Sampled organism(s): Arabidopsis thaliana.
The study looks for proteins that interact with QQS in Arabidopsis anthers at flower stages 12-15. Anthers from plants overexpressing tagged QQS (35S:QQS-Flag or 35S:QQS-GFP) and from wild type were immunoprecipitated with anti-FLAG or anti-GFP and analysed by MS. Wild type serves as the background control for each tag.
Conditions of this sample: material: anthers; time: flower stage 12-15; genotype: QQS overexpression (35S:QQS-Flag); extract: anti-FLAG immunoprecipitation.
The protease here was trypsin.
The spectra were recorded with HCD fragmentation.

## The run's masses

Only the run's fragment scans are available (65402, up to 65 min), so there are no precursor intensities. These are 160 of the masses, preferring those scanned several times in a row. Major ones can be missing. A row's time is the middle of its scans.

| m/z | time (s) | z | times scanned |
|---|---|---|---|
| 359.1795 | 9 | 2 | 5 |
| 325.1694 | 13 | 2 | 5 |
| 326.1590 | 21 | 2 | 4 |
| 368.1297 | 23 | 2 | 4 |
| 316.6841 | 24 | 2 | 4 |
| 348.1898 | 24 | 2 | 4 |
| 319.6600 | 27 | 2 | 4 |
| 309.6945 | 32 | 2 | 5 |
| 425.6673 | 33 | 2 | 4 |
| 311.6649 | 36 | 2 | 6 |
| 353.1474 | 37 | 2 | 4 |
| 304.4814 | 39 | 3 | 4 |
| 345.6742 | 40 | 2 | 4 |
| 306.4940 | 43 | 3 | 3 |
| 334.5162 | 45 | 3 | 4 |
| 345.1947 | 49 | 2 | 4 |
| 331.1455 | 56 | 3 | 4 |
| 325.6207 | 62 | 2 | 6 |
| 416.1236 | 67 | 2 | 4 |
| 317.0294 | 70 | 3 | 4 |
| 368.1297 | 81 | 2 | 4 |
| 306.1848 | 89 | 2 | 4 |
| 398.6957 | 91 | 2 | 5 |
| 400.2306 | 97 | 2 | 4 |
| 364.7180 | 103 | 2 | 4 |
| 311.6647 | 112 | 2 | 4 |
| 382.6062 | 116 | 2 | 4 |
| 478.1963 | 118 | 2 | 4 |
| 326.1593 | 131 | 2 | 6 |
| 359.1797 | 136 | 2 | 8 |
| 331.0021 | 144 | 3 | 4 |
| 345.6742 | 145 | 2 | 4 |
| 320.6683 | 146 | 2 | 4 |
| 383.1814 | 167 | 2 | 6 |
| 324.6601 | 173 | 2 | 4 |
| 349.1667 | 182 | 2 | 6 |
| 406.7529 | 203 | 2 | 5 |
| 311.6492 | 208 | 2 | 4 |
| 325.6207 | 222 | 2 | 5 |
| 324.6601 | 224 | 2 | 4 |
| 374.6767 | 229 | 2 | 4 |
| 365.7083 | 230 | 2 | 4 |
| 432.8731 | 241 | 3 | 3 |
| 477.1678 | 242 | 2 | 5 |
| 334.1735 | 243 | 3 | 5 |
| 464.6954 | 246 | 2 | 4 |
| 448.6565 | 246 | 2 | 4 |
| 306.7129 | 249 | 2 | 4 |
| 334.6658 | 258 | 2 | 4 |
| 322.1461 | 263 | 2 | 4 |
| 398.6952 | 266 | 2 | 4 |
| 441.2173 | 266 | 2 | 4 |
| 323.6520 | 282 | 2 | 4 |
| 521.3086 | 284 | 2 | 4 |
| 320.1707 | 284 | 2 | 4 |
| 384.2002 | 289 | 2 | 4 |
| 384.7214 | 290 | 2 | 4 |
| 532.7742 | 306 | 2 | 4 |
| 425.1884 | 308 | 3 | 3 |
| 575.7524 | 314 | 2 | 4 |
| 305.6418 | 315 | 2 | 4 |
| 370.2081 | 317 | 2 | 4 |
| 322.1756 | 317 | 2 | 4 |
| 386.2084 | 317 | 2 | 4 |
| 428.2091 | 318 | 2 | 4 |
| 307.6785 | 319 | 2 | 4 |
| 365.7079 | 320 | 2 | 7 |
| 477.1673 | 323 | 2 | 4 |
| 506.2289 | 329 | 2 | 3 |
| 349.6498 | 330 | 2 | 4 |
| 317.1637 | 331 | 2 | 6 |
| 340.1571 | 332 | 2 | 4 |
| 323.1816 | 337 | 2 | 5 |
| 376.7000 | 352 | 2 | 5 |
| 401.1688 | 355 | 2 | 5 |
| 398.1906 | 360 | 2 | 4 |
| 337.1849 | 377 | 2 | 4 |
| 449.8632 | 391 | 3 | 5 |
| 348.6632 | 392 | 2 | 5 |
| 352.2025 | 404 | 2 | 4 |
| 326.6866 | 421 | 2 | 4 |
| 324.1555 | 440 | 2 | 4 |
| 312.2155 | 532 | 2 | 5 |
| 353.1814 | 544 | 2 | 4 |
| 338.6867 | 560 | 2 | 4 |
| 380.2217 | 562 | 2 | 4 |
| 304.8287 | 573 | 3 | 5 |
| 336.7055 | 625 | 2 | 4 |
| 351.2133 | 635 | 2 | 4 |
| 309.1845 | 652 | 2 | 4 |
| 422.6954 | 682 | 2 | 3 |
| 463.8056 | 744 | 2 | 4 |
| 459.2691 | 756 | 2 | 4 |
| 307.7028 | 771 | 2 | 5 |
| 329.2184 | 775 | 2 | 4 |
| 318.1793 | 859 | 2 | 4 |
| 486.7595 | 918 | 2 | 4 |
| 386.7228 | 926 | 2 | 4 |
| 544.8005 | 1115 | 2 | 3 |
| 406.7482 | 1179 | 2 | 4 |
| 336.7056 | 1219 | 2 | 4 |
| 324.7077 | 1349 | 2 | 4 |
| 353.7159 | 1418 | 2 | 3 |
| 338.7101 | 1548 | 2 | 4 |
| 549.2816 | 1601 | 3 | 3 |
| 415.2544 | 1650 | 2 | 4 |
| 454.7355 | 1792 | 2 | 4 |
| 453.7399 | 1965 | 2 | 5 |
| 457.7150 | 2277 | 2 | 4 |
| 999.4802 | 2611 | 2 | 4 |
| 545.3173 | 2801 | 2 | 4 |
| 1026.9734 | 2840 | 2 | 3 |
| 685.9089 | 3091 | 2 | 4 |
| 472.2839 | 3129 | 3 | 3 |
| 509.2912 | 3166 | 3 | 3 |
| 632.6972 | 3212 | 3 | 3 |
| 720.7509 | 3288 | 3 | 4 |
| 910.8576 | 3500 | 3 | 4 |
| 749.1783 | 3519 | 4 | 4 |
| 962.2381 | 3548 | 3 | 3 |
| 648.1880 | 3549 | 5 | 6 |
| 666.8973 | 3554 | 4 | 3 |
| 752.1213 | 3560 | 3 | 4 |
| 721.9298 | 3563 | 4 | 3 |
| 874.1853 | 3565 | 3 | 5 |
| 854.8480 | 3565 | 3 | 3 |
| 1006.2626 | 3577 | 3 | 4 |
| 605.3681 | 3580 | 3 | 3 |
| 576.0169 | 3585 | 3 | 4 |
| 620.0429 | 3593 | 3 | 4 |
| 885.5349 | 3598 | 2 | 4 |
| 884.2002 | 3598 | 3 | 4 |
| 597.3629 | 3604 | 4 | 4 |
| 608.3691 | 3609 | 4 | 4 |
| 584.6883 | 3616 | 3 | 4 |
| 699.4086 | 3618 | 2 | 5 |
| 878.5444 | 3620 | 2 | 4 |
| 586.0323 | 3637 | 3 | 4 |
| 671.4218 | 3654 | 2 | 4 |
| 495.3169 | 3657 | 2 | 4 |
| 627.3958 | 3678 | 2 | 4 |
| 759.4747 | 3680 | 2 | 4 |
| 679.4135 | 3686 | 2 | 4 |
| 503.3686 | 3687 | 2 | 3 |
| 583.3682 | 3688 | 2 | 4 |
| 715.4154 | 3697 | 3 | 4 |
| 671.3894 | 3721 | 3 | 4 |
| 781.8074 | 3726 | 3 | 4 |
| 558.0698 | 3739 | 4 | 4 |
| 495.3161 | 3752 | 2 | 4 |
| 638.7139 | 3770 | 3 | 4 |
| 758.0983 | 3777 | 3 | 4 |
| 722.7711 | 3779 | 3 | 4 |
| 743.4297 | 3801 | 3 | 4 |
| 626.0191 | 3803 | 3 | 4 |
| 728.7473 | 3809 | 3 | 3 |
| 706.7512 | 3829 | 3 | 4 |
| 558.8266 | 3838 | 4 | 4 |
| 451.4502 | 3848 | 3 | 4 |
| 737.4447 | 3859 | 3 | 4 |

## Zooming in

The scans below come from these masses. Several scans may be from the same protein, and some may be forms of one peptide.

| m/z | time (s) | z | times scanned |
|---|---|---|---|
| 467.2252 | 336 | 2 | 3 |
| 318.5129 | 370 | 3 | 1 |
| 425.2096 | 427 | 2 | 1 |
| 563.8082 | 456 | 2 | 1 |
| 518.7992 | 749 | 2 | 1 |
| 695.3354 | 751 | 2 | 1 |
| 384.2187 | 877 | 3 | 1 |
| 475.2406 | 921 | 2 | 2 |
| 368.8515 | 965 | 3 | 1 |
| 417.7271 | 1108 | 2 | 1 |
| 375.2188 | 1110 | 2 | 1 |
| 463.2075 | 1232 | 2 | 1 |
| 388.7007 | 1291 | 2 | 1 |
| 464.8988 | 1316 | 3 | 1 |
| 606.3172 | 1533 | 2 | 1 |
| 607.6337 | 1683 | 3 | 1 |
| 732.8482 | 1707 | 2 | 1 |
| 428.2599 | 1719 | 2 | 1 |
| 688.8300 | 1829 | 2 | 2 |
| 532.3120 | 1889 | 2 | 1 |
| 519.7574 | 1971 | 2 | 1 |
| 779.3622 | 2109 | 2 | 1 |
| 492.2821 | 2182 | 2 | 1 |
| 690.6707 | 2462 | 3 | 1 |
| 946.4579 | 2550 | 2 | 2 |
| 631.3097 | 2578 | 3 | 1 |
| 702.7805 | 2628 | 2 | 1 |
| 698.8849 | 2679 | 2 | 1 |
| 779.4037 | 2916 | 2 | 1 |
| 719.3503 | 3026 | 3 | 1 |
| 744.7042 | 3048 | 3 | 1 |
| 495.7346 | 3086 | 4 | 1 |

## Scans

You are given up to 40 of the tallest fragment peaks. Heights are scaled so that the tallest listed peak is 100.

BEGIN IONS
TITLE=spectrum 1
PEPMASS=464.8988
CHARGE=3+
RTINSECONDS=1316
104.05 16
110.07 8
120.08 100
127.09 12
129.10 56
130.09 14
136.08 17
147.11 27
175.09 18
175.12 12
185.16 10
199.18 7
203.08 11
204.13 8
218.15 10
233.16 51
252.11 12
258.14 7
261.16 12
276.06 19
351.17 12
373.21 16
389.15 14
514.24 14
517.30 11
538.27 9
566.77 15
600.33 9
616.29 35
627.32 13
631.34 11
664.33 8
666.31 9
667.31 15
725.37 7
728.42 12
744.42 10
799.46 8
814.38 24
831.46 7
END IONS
Possible peptides:
  FLC[Carbamidomethyl]DLKPGDEAK - 80%
  something else - 20%
From: Ferredoxin--NADP reductase, leaf isozyme 1, chloroplastic (LFNR1, Q9FKW6), if the peptide is right
Fragment matches: 120.08 is imm F, 129.10 is y1-18, 130.09 is y1-17, 147.11 is y1, 218.15 is y2, 233.16 is a2, 261.16 is b2, 389.15 is LC[Carbamidomethyl]D internal, 566.77 is y10^2, 616.29 is y6

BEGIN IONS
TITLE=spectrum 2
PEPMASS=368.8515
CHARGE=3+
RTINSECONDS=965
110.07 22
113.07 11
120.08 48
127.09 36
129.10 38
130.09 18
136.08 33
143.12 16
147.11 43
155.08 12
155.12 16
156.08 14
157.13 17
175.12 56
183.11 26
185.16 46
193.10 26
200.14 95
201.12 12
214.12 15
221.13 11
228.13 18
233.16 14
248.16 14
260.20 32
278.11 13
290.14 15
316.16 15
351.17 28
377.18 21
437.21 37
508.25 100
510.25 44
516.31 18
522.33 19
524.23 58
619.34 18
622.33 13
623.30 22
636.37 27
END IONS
Possible peptides: unknown

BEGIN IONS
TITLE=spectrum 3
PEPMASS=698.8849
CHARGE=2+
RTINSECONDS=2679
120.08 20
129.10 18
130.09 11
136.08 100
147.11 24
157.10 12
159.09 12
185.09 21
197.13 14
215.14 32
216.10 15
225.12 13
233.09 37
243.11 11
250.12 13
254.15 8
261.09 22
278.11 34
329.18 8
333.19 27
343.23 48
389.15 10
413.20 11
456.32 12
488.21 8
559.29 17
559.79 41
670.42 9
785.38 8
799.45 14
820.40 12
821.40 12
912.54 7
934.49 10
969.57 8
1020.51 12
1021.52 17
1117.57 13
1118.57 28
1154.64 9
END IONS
Possible peptides:
  ELGANLEVDIPVK - 99%
From: Tryptophan--tRNA ligase, cytoplasmic (At3g04600, Q9SR15)
Fragment matches: 129.10 is y1-18, 130.09 is y1-17, 147.11 is y1, 215.14 is a2, 225.12 is b2-18, 243.11 is GAN internal, 343.23 is y3, 456.32 is y4, 670.42 is y6, 799.45 is y7, 912.54 is y8, 1154.64 is y11

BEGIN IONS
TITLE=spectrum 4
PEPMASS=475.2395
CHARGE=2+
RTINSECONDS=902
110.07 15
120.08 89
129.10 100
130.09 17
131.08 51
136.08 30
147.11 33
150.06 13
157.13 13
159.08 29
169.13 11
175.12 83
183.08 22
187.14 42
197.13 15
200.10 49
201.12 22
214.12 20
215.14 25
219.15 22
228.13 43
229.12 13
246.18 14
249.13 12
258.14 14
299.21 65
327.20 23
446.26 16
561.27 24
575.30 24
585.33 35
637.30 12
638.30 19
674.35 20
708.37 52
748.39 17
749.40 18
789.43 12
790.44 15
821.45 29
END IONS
Possible peptides:
  AGFIQEER - 90%
From: Nuclear-pore anchor (NUA, A4GSN8)
Fragment matches: 120.08 is imm F, 175.12 is y1, 561.27 is y4, 674.35 is y5

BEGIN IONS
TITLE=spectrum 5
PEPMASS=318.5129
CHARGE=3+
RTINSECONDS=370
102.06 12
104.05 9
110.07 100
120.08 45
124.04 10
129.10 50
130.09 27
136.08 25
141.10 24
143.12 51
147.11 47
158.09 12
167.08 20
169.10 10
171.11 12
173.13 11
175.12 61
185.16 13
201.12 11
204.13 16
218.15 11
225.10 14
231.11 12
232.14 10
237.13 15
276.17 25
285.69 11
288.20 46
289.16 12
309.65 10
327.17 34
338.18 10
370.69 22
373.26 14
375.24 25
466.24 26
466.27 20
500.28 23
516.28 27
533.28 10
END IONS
Possible peptides:
  VLSHGPQSK at M+1 - 99%
From: Metal ion-binding protein (At3g62010, F4IX22)
Fragment matches: 110.07 is imm H, 129.10 is y1-18, 130.09 is y1-17, 147.11 is y1, 185.16 is a2, 327.17 is y6^2, 338.18 is LSH internal, 370.69 is y7^2, 516.28 is y5

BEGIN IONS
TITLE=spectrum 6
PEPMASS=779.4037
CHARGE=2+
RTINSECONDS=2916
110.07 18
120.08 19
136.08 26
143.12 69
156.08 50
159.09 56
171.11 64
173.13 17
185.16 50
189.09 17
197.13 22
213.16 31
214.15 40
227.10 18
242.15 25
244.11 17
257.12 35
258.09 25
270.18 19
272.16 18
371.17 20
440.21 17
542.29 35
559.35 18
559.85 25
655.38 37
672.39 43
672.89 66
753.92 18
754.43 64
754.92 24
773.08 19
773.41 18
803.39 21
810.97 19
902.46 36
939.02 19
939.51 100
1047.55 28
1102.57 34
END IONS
Possible peptides:
  AVTSGDC[Carbamidomethyl]LVITALTH - 99%
From: Ribonuclease TUDOR 2 (TSN2, Q9FLT0)
Fragment matches: 110.07 is imm H, 143.12 is a2, 156.08 is y1, 171.11 is b2, 257.12 is y2, 272.16 is b3, 542.29 is y5, 655.38 is y6

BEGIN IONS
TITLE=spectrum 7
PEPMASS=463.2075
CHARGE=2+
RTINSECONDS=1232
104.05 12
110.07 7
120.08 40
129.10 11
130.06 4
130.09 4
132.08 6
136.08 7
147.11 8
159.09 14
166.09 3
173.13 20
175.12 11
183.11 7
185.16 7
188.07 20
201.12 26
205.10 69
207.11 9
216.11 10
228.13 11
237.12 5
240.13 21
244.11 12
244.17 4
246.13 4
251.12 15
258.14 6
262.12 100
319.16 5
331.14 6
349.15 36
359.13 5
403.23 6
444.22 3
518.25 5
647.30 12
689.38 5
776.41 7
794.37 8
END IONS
Possible peptides:
  MFEDIDR - 99%
From: Transcription elongation factor SPT6 homolog (SPT6, A8MS85)
Fragment matches: 104.05 is imm M, 120.08 is imm F, 175.12 is y1, 251.12 is a2, 403.23 is y3, 518.25 is y4, 647.30 is y5, 794.37 is y6

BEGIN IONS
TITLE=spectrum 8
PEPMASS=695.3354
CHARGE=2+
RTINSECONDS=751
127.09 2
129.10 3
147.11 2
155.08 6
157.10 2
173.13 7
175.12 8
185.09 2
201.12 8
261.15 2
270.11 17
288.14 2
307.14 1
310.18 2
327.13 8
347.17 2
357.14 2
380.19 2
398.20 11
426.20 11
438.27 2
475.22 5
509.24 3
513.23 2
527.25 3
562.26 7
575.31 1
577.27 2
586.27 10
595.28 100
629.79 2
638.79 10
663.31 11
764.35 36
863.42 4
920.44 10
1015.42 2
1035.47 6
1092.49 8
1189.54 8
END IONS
Possible peptides:
  ISPGDGVTTSGAGDR - 99%
From: Ribonuclease TUDOR 2 (TSN2, Q9FLT0)
Fragment matches: 127.09 is PG-28 internal, 129.10 is GV-28 internal, 155.08 is PG internal, 157.10 is GV internal, 173.13 is a2, 175.12 is y1, 185.09 is SP internal, 201.12 is b2, 270.11 is PGD internal, 327.13 is PGDG internal, 347.17 is y3, 357.14 is SPGD internal, 426.20 is PGDGV internal, 475.22 is y5, 509.24 is b6-18, 527.25 is b6, 562.26 is y6, 586.27 is y13-18^2, 595.28 is y13^2, 629.79 is y14-18^2, 638.79 is y14^2, 663.31 is y7, 764.35 is y8, 863.42 is y9, 920.44 is y10, 1035.47 is y11, 1092.49 is y12, 1189.54 is y13

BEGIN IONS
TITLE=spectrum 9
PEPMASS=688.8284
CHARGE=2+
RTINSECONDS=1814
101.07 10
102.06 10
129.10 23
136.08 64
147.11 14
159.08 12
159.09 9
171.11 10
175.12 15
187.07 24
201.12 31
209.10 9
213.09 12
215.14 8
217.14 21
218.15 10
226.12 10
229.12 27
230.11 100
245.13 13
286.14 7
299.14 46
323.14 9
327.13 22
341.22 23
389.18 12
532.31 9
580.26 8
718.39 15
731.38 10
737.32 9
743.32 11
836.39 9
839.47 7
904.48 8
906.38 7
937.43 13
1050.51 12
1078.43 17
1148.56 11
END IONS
Possible peptides:
  YYLTVDTC[Carbamidomethyl]VDK - 90%
From: Dihydrolipoyllysine-residue acetyltransferase component 2 of pyruvate dehydrogenase complex, mitochondrial (At3g13930, Q8RWN9) (or a close relative)
Fragment matches: 129.10 is y1-18, 136.08 is imm Y, 147.11 is y1, 299.14 is a2, 327.13 is b2, 836.39 is y7, 937.43 is y8, 1050.51 is y9

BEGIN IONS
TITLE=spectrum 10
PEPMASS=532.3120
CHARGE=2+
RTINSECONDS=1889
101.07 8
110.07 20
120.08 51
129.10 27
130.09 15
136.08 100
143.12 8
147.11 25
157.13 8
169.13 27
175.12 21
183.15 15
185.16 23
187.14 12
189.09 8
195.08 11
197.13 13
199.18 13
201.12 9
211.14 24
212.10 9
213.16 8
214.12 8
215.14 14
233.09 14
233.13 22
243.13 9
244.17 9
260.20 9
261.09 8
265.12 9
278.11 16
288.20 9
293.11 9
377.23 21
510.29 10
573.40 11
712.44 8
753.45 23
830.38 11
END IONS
Possible peptides:
  YNNVVTILK - 99%
From: Vacuolar protein sorting-associated protein 35C (VPS35C, A8R7K9)
Fragment matches: 129.10 is y1-18, 130.09 is y1-17, 136.08 is imm Y, 147.11 is y1, 260.20 is y2, 261.09 is b2-17, 278.11 is b2, 573.40 is y5

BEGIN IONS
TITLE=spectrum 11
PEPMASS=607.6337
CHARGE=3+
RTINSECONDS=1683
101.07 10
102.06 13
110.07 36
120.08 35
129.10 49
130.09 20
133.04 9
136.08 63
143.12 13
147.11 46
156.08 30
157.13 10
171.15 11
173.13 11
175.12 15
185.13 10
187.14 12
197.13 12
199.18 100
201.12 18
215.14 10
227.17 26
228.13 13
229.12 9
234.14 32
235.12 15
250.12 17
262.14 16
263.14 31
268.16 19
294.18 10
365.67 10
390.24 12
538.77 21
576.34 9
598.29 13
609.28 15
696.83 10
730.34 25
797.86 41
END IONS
Possible peptides:
  LISDC[Carbamidomethyl]NEHYLSVGVSK - 90%
From: Transcription elongation factor SPT6 homolog (SPT6, A8MS85)
Fragment matches: 102.06 is imm E, 110.07 is imm H, 129.10 is y1-18, 130.09 is y1-17, 133.04 is imm C(cam), 136.08 is imm Y, 147.11 is y1, 173.13 is IS-28 internal, 199.18 is a2, 201.12 is IS internal, 227.17 is b2, 234.14 is y2, 390.24 is y4, 576.34 is y6, 696.83 is y12^2, 797.86 is y14^2

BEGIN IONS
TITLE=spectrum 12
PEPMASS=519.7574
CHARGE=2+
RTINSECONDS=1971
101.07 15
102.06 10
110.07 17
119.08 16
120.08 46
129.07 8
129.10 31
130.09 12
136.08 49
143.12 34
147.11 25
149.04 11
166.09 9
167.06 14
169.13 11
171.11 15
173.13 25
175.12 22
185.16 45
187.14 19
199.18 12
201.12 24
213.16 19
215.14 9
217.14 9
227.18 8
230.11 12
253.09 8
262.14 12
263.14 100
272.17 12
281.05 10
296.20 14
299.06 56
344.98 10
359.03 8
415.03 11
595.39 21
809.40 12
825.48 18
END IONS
Possible peptides:
  TQAVEEAYK - 30%
  something else - 70%
From: Guanosine deaminase (GSDA, Q94BU8), if the peptide is right
Fragment matches: 101.07 is imm Q, 102.06 is imm E, 129.10 is y1-18, 130.09 is y1-17, 136.08 is imm Y, 147.11 is y1, 230.11 is b2, 809.40 is y7

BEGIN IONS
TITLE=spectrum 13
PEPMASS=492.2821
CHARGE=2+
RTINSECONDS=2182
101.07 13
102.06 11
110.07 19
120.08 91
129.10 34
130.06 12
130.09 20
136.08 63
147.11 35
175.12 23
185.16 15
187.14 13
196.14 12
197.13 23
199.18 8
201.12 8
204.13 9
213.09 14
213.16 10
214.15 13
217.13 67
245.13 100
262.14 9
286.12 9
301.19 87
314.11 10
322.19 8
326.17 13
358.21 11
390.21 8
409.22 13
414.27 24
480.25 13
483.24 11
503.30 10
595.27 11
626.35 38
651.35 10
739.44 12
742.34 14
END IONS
Possible peptides:
  PFIPDIPGK - 99%
From: Glutathione reductase, chloroplastic (EMB2360, P42770)
Fragment matches: 120.08 is imm F, 129.10 is y1-18, 130.09 is y1-17, 147.11 is y1, 204.13 is y2, 213.09 is PD internal, 217.13 is a2, 245.13 is b2, 301.19 is y3, 326.17 is IPD internal, 358.21 is b3, 414.27 is y4, 480.25 is PDIPG internal, 626.35 is y6, 739.44 is y7

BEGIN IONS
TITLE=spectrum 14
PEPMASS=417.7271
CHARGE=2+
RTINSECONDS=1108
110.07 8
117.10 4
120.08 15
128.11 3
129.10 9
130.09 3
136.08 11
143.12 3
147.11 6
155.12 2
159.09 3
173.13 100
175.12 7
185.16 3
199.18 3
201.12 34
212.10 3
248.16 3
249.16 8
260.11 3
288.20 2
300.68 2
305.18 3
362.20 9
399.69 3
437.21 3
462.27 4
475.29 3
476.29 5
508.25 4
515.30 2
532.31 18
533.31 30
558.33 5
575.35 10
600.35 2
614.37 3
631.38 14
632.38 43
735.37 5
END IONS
Possible peptides:
  VC[Carbamidomethyl]LSSIR - 90%
From: Ribonuclease TUDOR 2 (TSN2, Q9FLT0) (or a close relative)
Fragment matches: 175.12 is y1, 260.11 is b2, 288.20 is y2, 462.27 is y4, 558.33 is y5-17, 575.35 is y5, 735.37 is y6

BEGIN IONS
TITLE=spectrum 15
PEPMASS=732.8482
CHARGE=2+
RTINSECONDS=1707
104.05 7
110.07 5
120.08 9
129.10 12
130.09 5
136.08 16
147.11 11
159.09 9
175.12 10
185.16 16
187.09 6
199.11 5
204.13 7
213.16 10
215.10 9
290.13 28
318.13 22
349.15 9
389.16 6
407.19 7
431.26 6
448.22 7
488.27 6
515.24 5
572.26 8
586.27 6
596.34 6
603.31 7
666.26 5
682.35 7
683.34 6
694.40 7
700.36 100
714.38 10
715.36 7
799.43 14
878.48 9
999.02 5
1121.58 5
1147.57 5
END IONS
Possible peptides:
  MWANYVPPASNSK - 99%
From: Ribonuclease TUDOR 2 (TSN2, Q9FLT0)
Fragment matches: 104.05 is imm M, 129.10 is y1-18, 130.09 is y1-17, 136.08 is imm Y, 147.11 is y1, 159.09 is imm W, 290.13 is a2, 318.13 is b2, 349.15 is ANY internal, 389.16 is b3, 448.22 is ANYV internal, 603.31 is y6, 666.26 is b5, 682.35 is y7-18, 683.34 is y7-17, 700.36 is y7, 799.43 is y8, 1147.57 is y11

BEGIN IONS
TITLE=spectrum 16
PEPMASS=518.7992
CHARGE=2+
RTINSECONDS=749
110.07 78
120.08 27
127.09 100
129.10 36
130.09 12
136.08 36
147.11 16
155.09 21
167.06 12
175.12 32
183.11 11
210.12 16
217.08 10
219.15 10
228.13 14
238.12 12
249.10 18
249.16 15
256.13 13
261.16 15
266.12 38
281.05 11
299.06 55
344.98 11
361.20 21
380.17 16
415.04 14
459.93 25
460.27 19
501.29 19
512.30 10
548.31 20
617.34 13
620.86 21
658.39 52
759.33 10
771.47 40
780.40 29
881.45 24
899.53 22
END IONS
Possible peptides:
  HQLPVSTVR - 99%
From: LEC14B homolog (T4I9.10, Q9ZT99)
Fragment matches: 110.07 is imm H, 175.12 is y1, 249.10 is b2-17, 266.12 is b2, 361.20 is b3-18, 658.39 is y6, 771.47 is y7, 899.53 is y8

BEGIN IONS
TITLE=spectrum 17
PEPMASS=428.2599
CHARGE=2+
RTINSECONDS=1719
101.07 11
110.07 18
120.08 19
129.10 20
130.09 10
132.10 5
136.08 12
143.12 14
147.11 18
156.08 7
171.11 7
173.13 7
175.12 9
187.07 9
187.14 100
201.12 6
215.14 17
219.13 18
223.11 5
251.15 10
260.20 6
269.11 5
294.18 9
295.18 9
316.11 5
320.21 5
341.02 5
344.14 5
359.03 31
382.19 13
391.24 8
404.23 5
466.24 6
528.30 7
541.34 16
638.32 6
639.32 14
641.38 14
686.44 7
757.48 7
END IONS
Possible peptides: no confident match

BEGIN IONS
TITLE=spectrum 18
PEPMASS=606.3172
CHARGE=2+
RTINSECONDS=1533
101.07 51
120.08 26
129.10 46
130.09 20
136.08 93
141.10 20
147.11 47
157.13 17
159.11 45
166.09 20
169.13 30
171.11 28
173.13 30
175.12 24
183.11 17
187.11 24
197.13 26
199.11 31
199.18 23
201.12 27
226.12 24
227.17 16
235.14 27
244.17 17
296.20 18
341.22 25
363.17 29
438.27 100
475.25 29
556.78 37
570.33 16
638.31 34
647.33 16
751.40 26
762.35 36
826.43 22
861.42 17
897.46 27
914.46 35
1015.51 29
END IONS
Possible peptides:
  VPTYLYGAAEK - 99%
From: Formiminotransferase cyclodeaminase-like protein (FTCD-L, Q9SKT4)
Fragment matches: 129.10 is y1-18, 130.09 is y1-17, 136.08 is imm Y, 147.11 is y1, 169.13 is a2, 197.13 is b2, 363.17 is YGAA internal, 475.25 is y5, 556.78 is y10^2, 638.31 is y6, 751.40 is y7, 914.46 is y8, 1015.51 is y9

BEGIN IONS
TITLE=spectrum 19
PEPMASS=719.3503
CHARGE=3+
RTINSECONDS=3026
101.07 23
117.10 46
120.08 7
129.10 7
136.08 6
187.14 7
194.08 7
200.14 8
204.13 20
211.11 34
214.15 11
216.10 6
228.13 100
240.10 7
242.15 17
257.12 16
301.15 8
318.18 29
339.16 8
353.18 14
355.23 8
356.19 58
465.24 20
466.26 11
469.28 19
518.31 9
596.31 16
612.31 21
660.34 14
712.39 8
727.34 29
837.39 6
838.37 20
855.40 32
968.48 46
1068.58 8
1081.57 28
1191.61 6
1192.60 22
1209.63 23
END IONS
Possible peptides:
  AGSMDNGDGIAVGWLGHPVFR - 60%
  something else - 40%
From: Photosystem II CP47 reaction center protein (psbB, P56777), if the peptide is right
Fragment matches: 101.07 is a2, 120.08 is imm F, 216.10 is b3, 518.31 is y4, 712.39 is y6, 1068.58 is y9
Likely also present: VQQLLQDFFNGK [z=2] - 204.13 is y2, 228.13 is b2, 318.18 is y3, 356.19 is b3, 465.24 is y4, 469.28 is b4, 612.31 is y5, 727.34 is y6, 855.40 is y7, 968.48 is y8, 1081.57 is y9, 1209.63 is y10

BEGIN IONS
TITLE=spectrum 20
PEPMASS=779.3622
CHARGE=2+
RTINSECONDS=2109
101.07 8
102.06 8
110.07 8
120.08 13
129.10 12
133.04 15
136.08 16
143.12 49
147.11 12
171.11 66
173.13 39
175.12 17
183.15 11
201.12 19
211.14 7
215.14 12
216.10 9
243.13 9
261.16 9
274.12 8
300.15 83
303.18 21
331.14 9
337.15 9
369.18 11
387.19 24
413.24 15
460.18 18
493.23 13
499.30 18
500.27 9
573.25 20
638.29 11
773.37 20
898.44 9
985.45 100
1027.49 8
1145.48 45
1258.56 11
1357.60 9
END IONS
Possible peptides:
  GIEIC[Carbamidomethyl]PDC[Carbamidomethyl]NPLNR - 99%
From: Patatin (At1g33270, A0A178W4A0)
Fragment matches: 102.06 is imm E, 133.04 is imm C(cam), 143.12 is a2, 171.11 is b2, 175.12 is y1, 183.15 is PL-28 internal, 211.14 is PL internal, 215.14 is IE-28 internal, 243.13 is IE internal, 274.12 is IC[Carbamidomethyl] internal, 300.15 is b3, 387.19 is y6^2, 413.24 is b4, 493.23 is y8^2, 499.30 is y4, 573.25 is y9^2, 773.37 is y6, 985.45 is y8, 1145.48 is y9, 1258.56 is y10

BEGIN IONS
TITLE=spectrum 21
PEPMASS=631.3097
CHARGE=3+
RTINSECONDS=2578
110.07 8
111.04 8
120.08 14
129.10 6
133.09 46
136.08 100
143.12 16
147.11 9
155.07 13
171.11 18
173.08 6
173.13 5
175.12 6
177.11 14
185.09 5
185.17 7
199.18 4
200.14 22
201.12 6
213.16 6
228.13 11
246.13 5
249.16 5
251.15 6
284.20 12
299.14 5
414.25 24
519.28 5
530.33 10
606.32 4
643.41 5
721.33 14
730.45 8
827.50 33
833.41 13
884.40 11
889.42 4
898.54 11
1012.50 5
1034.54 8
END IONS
Possible peptides:
  FNNLIGSVYYSDGDTVK - 90%
From: Ribonuclease TUDOR 2 (TSN2, Q9FLT0)
Fragment matches: 120.08 is imm F, 129.10 is y1-18, 136.08 is imm Y, 147.11 is y1, 519.28 is y5, 721.33 is y7, 884.40 is y8
Likely also present: AVLYGSGNAYAPSLGLAAAK [z=3] - 171.11 is b2, 284.20 is b3, 530.33 is y6, 643.41 is y7, 730.45 is y8, 827.50 is y9, 833.41 is b9, 898.54 is y10

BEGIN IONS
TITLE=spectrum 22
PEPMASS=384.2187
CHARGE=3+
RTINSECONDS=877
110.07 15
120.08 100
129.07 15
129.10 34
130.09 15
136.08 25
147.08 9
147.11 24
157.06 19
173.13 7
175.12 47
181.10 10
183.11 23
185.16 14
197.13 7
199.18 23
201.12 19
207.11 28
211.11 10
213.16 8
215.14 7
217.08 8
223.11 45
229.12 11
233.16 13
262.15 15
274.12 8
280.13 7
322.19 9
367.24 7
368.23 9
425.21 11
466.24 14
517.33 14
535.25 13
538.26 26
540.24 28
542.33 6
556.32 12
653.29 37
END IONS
Possible peptides:
  FLELHHVQK - 50%
  TLKNRFESR - 5%
  something else - 45%
The evidence is split between these peptides.
From: Transcription elongation factor SPT6 homolog (SPT6, A8MS85), if the peptide is right
Fragment matches, taking the likeliest candidate: 110.07 is imm H, 120.08 is imm F, 129.10 is y1-18, 130.09 is y1-17, 147.11 is y1, 233.16 is a2

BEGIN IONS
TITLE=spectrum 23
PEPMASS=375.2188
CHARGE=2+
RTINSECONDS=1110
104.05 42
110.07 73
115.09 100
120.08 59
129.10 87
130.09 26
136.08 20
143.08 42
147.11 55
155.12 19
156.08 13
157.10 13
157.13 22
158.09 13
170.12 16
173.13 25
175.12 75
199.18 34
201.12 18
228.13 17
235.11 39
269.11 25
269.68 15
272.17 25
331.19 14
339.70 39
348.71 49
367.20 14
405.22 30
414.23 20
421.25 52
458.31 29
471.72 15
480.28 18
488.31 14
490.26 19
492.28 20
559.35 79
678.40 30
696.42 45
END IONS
Possible peptides:
  AGSIFVR - 80%
  something else - 20%
From: Transcription elongation factor SPT6 homolog (SPT6, A8MS85) (or a close relative), if the peptide is right
Fragment matches: 120.08 is imm F, 158.09 is y1-17, 175.12 is y1, 331.19 is y6-17^2, 339.70 is y6^2, 421.25 is y3, 678.40 is y6

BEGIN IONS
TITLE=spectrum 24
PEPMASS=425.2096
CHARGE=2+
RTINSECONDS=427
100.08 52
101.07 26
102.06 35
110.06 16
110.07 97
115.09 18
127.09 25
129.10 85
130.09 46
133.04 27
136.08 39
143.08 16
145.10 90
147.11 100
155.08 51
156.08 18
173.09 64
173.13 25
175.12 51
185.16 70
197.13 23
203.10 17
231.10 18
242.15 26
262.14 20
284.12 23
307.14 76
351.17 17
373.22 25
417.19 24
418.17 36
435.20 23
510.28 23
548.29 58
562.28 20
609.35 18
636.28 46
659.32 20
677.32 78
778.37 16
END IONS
Possible peptides:
  ATELQC[Carbamidomethyl]K - 99%
From: Ribonuclease TUDOR 2 (TSN2, Q9FLT0)
Fragment matches: 101.07 is imm Q, 102.06 is imm E, 129.10 is y1-18, 130.09 is y1-17, 133.04 is imm C(cam), 145.10 is a2, 147.11 is y1, 155.08 is b2-18, 173.09 is b2, 203.10 is TE-28 internal, 231.10 is TE internal, 242.15 is LQ internal, 284.12 is b3-18, 307.14 is y2, 417.19 is y3-18, 418.17 is y3-17, 435.20 is y3, 548.29 is y4, 659.32 is y5-18, 677.32 is y5, 778.37 is y6

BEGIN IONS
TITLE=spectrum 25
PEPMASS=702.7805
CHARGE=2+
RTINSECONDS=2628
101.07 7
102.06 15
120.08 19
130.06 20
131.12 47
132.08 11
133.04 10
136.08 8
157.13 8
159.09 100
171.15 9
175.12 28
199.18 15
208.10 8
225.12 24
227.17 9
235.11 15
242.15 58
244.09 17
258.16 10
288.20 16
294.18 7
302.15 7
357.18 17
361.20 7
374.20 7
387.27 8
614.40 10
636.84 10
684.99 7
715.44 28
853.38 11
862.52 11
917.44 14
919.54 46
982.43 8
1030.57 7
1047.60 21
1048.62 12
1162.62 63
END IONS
Possible peptides:
  DFC[Carbamidomethyl]ESFEEWR - 90%
From: Probable histone-arginine methyltransferase 1.3 (PRMT13, Q84W92)
Fragment matches: 102.06 is imm E, 120.08 is imm F, 133.04 is imm C(cam), 159.09 is imm W, 175.12 is y1, 235.11 is a2, 361.20 is y2, 853.38 is y6, 982.43 is y7
Likely also present: LQDQGFTNLVLR [z=2] - 242.15 is b2, 288.20 is y2, 357.18 is b3, 387.27 is y3, 614.40 is y5, 715.44 is y6, 862.52 is y7, 919.54 is y8, 1047.60 is y9, 1162.62 is y10

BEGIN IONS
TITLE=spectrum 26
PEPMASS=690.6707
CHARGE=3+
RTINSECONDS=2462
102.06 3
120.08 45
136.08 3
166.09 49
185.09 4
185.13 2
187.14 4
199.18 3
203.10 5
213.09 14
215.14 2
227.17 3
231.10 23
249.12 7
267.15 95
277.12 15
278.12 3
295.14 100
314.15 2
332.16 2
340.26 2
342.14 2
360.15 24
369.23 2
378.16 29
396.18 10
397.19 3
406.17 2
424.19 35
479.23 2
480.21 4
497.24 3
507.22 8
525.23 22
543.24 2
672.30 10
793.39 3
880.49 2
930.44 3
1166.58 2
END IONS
Possible peptides: no confident match

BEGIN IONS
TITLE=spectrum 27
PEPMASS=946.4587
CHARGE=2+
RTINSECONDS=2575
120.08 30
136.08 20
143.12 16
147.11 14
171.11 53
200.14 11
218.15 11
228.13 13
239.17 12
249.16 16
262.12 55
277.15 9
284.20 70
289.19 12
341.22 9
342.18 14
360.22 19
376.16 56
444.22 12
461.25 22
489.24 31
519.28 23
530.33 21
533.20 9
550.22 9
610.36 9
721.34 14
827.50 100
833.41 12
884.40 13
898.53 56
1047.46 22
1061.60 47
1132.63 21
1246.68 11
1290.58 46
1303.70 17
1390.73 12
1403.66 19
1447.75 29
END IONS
The same neutral mass as scan 21, in a different charge state and at about the same time. The peaks in common include scan 21's y1, y5, y7 and y8.
Possible peptides:
  FNNLIGSVYYSDGDTVK - 99%
From: Ribonuclease TUDOR 2 (TSN2, Q9FLT0)
Fragment matches: 120.08 is imm F, 136.08 is imm Y, 147.11 is y1, 262.12 is b2, 284.20 is LIG internal, 341.22 is NLI internal, 342.18 is NNL internal, 376.16 is b3, 461.25 is a4, 489.24 is b4, 519.28 is y5, 721.34 is y7, 884.40 is y8, 1047.46 is y9, 1290.58 is y12, 1403.66 is y13

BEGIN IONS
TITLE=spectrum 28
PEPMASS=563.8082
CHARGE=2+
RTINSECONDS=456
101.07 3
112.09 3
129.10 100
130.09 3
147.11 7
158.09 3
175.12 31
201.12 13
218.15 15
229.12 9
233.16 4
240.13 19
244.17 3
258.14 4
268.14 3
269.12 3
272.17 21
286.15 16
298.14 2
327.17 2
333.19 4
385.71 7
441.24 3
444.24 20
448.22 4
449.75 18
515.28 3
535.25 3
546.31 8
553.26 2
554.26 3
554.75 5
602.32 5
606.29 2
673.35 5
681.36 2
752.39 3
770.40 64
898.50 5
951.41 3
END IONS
Possible peptides:
  VEKPASAPEAK - 99%
From: Dihydrolipoyllysine-residue acetyltransferase component 2 of pyruvate dehydrogenase complex, mitochondrial (At3g13930, Q8RWN9)
Fragment matches: 129.10 is y1-18, 130.09 is y1-17, 147.11 is y1, 201.12 is a2, 218.15 is y2, 229.12 is b2, 258.14 is y5^2, 298.14 is APE internal, 327.17 is PASA internal, 333.19 is b7-18^2, 385.71 is y8^2, 444.24 is y4, 449.75 is y9^2, 515.28 is y5, 553.26 is PASAPE internal, 602.32 is y6, 673.35 is y7, 752.39 is y8-18, 770.40 is y8, 898.50 is y9

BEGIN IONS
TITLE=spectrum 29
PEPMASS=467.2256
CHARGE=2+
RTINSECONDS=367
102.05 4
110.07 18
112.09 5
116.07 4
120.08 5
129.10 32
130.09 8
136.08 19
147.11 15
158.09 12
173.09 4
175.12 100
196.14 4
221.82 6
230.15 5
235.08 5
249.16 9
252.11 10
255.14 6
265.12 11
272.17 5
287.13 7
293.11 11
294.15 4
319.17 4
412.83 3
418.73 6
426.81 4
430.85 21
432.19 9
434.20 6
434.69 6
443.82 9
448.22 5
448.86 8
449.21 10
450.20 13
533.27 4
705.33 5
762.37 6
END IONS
Possible peptides: no reliable match

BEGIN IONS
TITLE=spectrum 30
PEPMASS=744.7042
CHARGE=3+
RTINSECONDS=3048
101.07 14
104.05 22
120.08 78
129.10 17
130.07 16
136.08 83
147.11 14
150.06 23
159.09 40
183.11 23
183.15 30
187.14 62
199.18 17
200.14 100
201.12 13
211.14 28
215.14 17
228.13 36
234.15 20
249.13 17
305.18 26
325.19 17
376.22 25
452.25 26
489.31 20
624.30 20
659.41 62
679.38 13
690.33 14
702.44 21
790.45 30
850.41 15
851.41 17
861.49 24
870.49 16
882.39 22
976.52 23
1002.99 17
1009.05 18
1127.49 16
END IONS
Possible peptides:
  NLPPSAVGDSGNFDAMGLLAASK - 99%
From: Ribonuclease TUDOR 2 (TSN2, Q9FLT0)
Fragment matches: 104.05 is imm M, 120.08 is imm F, 129.10 is y1-18, 147.11 is y1, 183.15 is LP-28 internal, 200.14 is a2, 211.14 is LP internal, 228.13 is b2, 234.15 is y2, 305.18 is y3, 325.19 is b3, 376.22 is y4, 452.25 is PPSAV internal, 489.31 is y5, 659.41 is y7, 679.38 is b7, 790.45 is y8, 861.49 is y9, 976.52 is y10, 1002.99 is y21^2

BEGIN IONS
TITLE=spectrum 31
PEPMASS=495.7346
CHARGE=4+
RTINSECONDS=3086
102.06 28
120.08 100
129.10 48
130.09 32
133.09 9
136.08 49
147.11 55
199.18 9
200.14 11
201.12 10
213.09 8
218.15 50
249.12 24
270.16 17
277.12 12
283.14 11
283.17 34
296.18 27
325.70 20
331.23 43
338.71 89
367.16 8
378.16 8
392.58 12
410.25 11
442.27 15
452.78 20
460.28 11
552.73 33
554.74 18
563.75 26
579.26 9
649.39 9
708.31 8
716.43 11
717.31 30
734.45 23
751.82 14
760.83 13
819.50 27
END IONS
Possible peptides:
  TISDGISGSGGDDRDSEIAK - 90%
From: hypothetical protein (AT9943_LOCUS2883, A0A7G2DY29)
Fragment matches: 102.06 is imm E, 129.10 is y1-18, 130.09 is y1-17, 147.11 is y1, 200.14 is y2-18, 201.12 is y2-17, 218.15 is y2, 331.23 is y3, 442.27 is y4-18, 460.28 is y4, 708.31 is b15-18^2, 717.31 is b15^2, 751.82 is b16-18^2, 760.83 is b16^2

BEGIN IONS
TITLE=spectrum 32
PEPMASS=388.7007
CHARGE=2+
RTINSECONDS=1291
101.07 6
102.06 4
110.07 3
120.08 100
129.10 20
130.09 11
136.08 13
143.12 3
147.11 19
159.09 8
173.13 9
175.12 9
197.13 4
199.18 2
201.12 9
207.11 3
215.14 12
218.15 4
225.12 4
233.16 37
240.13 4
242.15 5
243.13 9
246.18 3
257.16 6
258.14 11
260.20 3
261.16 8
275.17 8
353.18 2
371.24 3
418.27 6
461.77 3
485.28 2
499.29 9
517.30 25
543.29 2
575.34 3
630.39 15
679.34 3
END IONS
Possible peptides:
  DGWSLAK - 90%
From: Nuclear-pore anchor (NUA, A4GSN8)
Fragment matches: 129.10 is y1-18, 130.09 is y1-17, 147.11 is y1, 159.09 is imm W, 201.12 is y2-17, 218.15 is y2, 418.27 is y4

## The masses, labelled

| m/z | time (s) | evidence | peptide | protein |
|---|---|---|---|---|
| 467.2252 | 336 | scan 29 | unknown | - |
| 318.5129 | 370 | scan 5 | VLSHGPQSK at M+1 | Metal ion-binding protein (F4IX22) |
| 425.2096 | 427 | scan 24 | ATELQC[Carbamidomethyl]K | TSN2 |
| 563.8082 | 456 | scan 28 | VEKPASAPEAK | At3g13930 |
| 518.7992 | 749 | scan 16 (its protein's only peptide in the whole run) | HQLPVSTVR | T4I9.10 (rests on one peptide) |
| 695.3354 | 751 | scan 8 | ISPGDGVTTSGAGDR | TSN2 |
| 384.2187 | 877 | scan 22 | FLELHHVQK (uncertain) | SPT6, if the peptide is right |
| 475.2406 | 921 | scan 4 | AGFIQEER | NUA |
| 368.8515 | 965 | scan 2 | unknown | - |
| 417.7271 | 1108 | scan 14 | VC[Carbamidomethyl]LSSIR | TSN2 (or a close relative) |
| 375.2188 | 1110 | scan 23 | AGSIFVR (uncertain) | SPT6 (or a close relative), if the peptide is right |
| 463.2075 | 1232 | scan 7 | MFEDIDR | SPT6 |
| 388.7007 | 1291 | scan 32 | DGWSLAK | NUA |
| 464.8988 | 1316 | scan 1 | FLC[Carbamidomethyl]DLKPGDEAK (uncertain) | LFNR1, if the peptide is right |
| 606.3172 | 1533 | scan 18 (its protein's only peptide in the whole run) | VPTYLYGAAEK | FTCD-L (rests on one peptide) |
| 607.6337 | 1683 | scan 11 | LISDC[Carbamidomethyl]NEHYLSVGVSK | SPT6 |
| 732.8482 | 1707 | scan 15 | MWANYVPPASNSK | TSN2 |
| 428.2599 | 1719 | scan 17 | unknown | - |
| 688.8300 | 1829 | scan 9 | YYLTVDTC[Carbamidomethyl]VDK | At3g13930 (or a close relative) |
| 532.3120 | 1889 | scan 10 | YNNVVTILK | VPS35C |
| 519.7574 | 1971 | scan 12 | TQAVEEAYK (only a guess) | GSDA, if the peptide is right |
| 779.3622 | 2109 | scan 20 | GIEIC[Carbamidomethyl]PDC[Carbamidomethyl]NPLNR | Patatin (A0A178W4A0) |
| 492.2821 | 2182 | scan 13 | PFIPDIPGK | EMB2360 |
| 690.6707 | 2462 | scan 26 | unknown | - |
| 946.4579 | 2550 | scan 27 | FNNLIGSVYYSDGDTVK | TSN2 |
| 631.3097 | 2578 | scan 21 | FNNLIGSVYYSDGDTVK | TSN2 |
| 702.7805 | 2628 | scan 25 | DFC[Carbamidomethyl]ESFEEWR | PRMT13 |
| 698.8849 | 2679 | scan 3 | ELGANLEVDIPVK | At3g04600 |
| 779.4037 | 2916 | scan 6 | AVTSGDC[Carbamidomethyl]LVITALTH | TSN2 |
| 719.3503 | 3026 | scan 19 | AGSMDNGDGIAVGWLGHPVFR (uncertain) | psbB, if the peptide is right |
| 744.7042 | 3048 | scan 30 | NLPPSAVGDSGNFDAMGLLAASK | TSN2 |
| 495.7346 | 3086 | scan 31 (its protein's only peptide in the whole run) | TISDGISGSGGDDRDSEIAK | hypothetical protein (A0A7G2DY29) (rests on one peptide) |

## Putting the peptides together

- Scans 4 and 32: 2 peptides of Nuclear-pore anchor (NUA, A4GSN8). These scans cover residues 409-415 and 452-459 of its 2093 residues.
- Scans 6, 8, 14, 15, 21, 24, 27 and 30: 7 peptides of Ribonuclease TUDOR 2 (TSN2, Q9FLT0). These scans cover residues 18-32, 164-186, 305-321, 353-359, 365-377, 415-421 and 464-478 of its 985 residues. 1 of the peptides could also come from a close relative.
- Scans 7 and 11: 2 peptides of Transcription elongation factor SPT6 homolog (SPT6, A8MS85). These scans cover residues 628-643 and 1395-1401 of its 1647 residues. Scans 22 and 23 may belong here too.
- Scans 9 and 28: 2 peptides of Dihydrolipoyllysine-residue acetyltransferase component 2 of pyruvate dehydrogenase complex, mitochondrial (At3g13930, Q8RWN9). These scans cover residues 224-234 and 335-345 of its 539 residues. 1 of the peptides could also come from a close relative.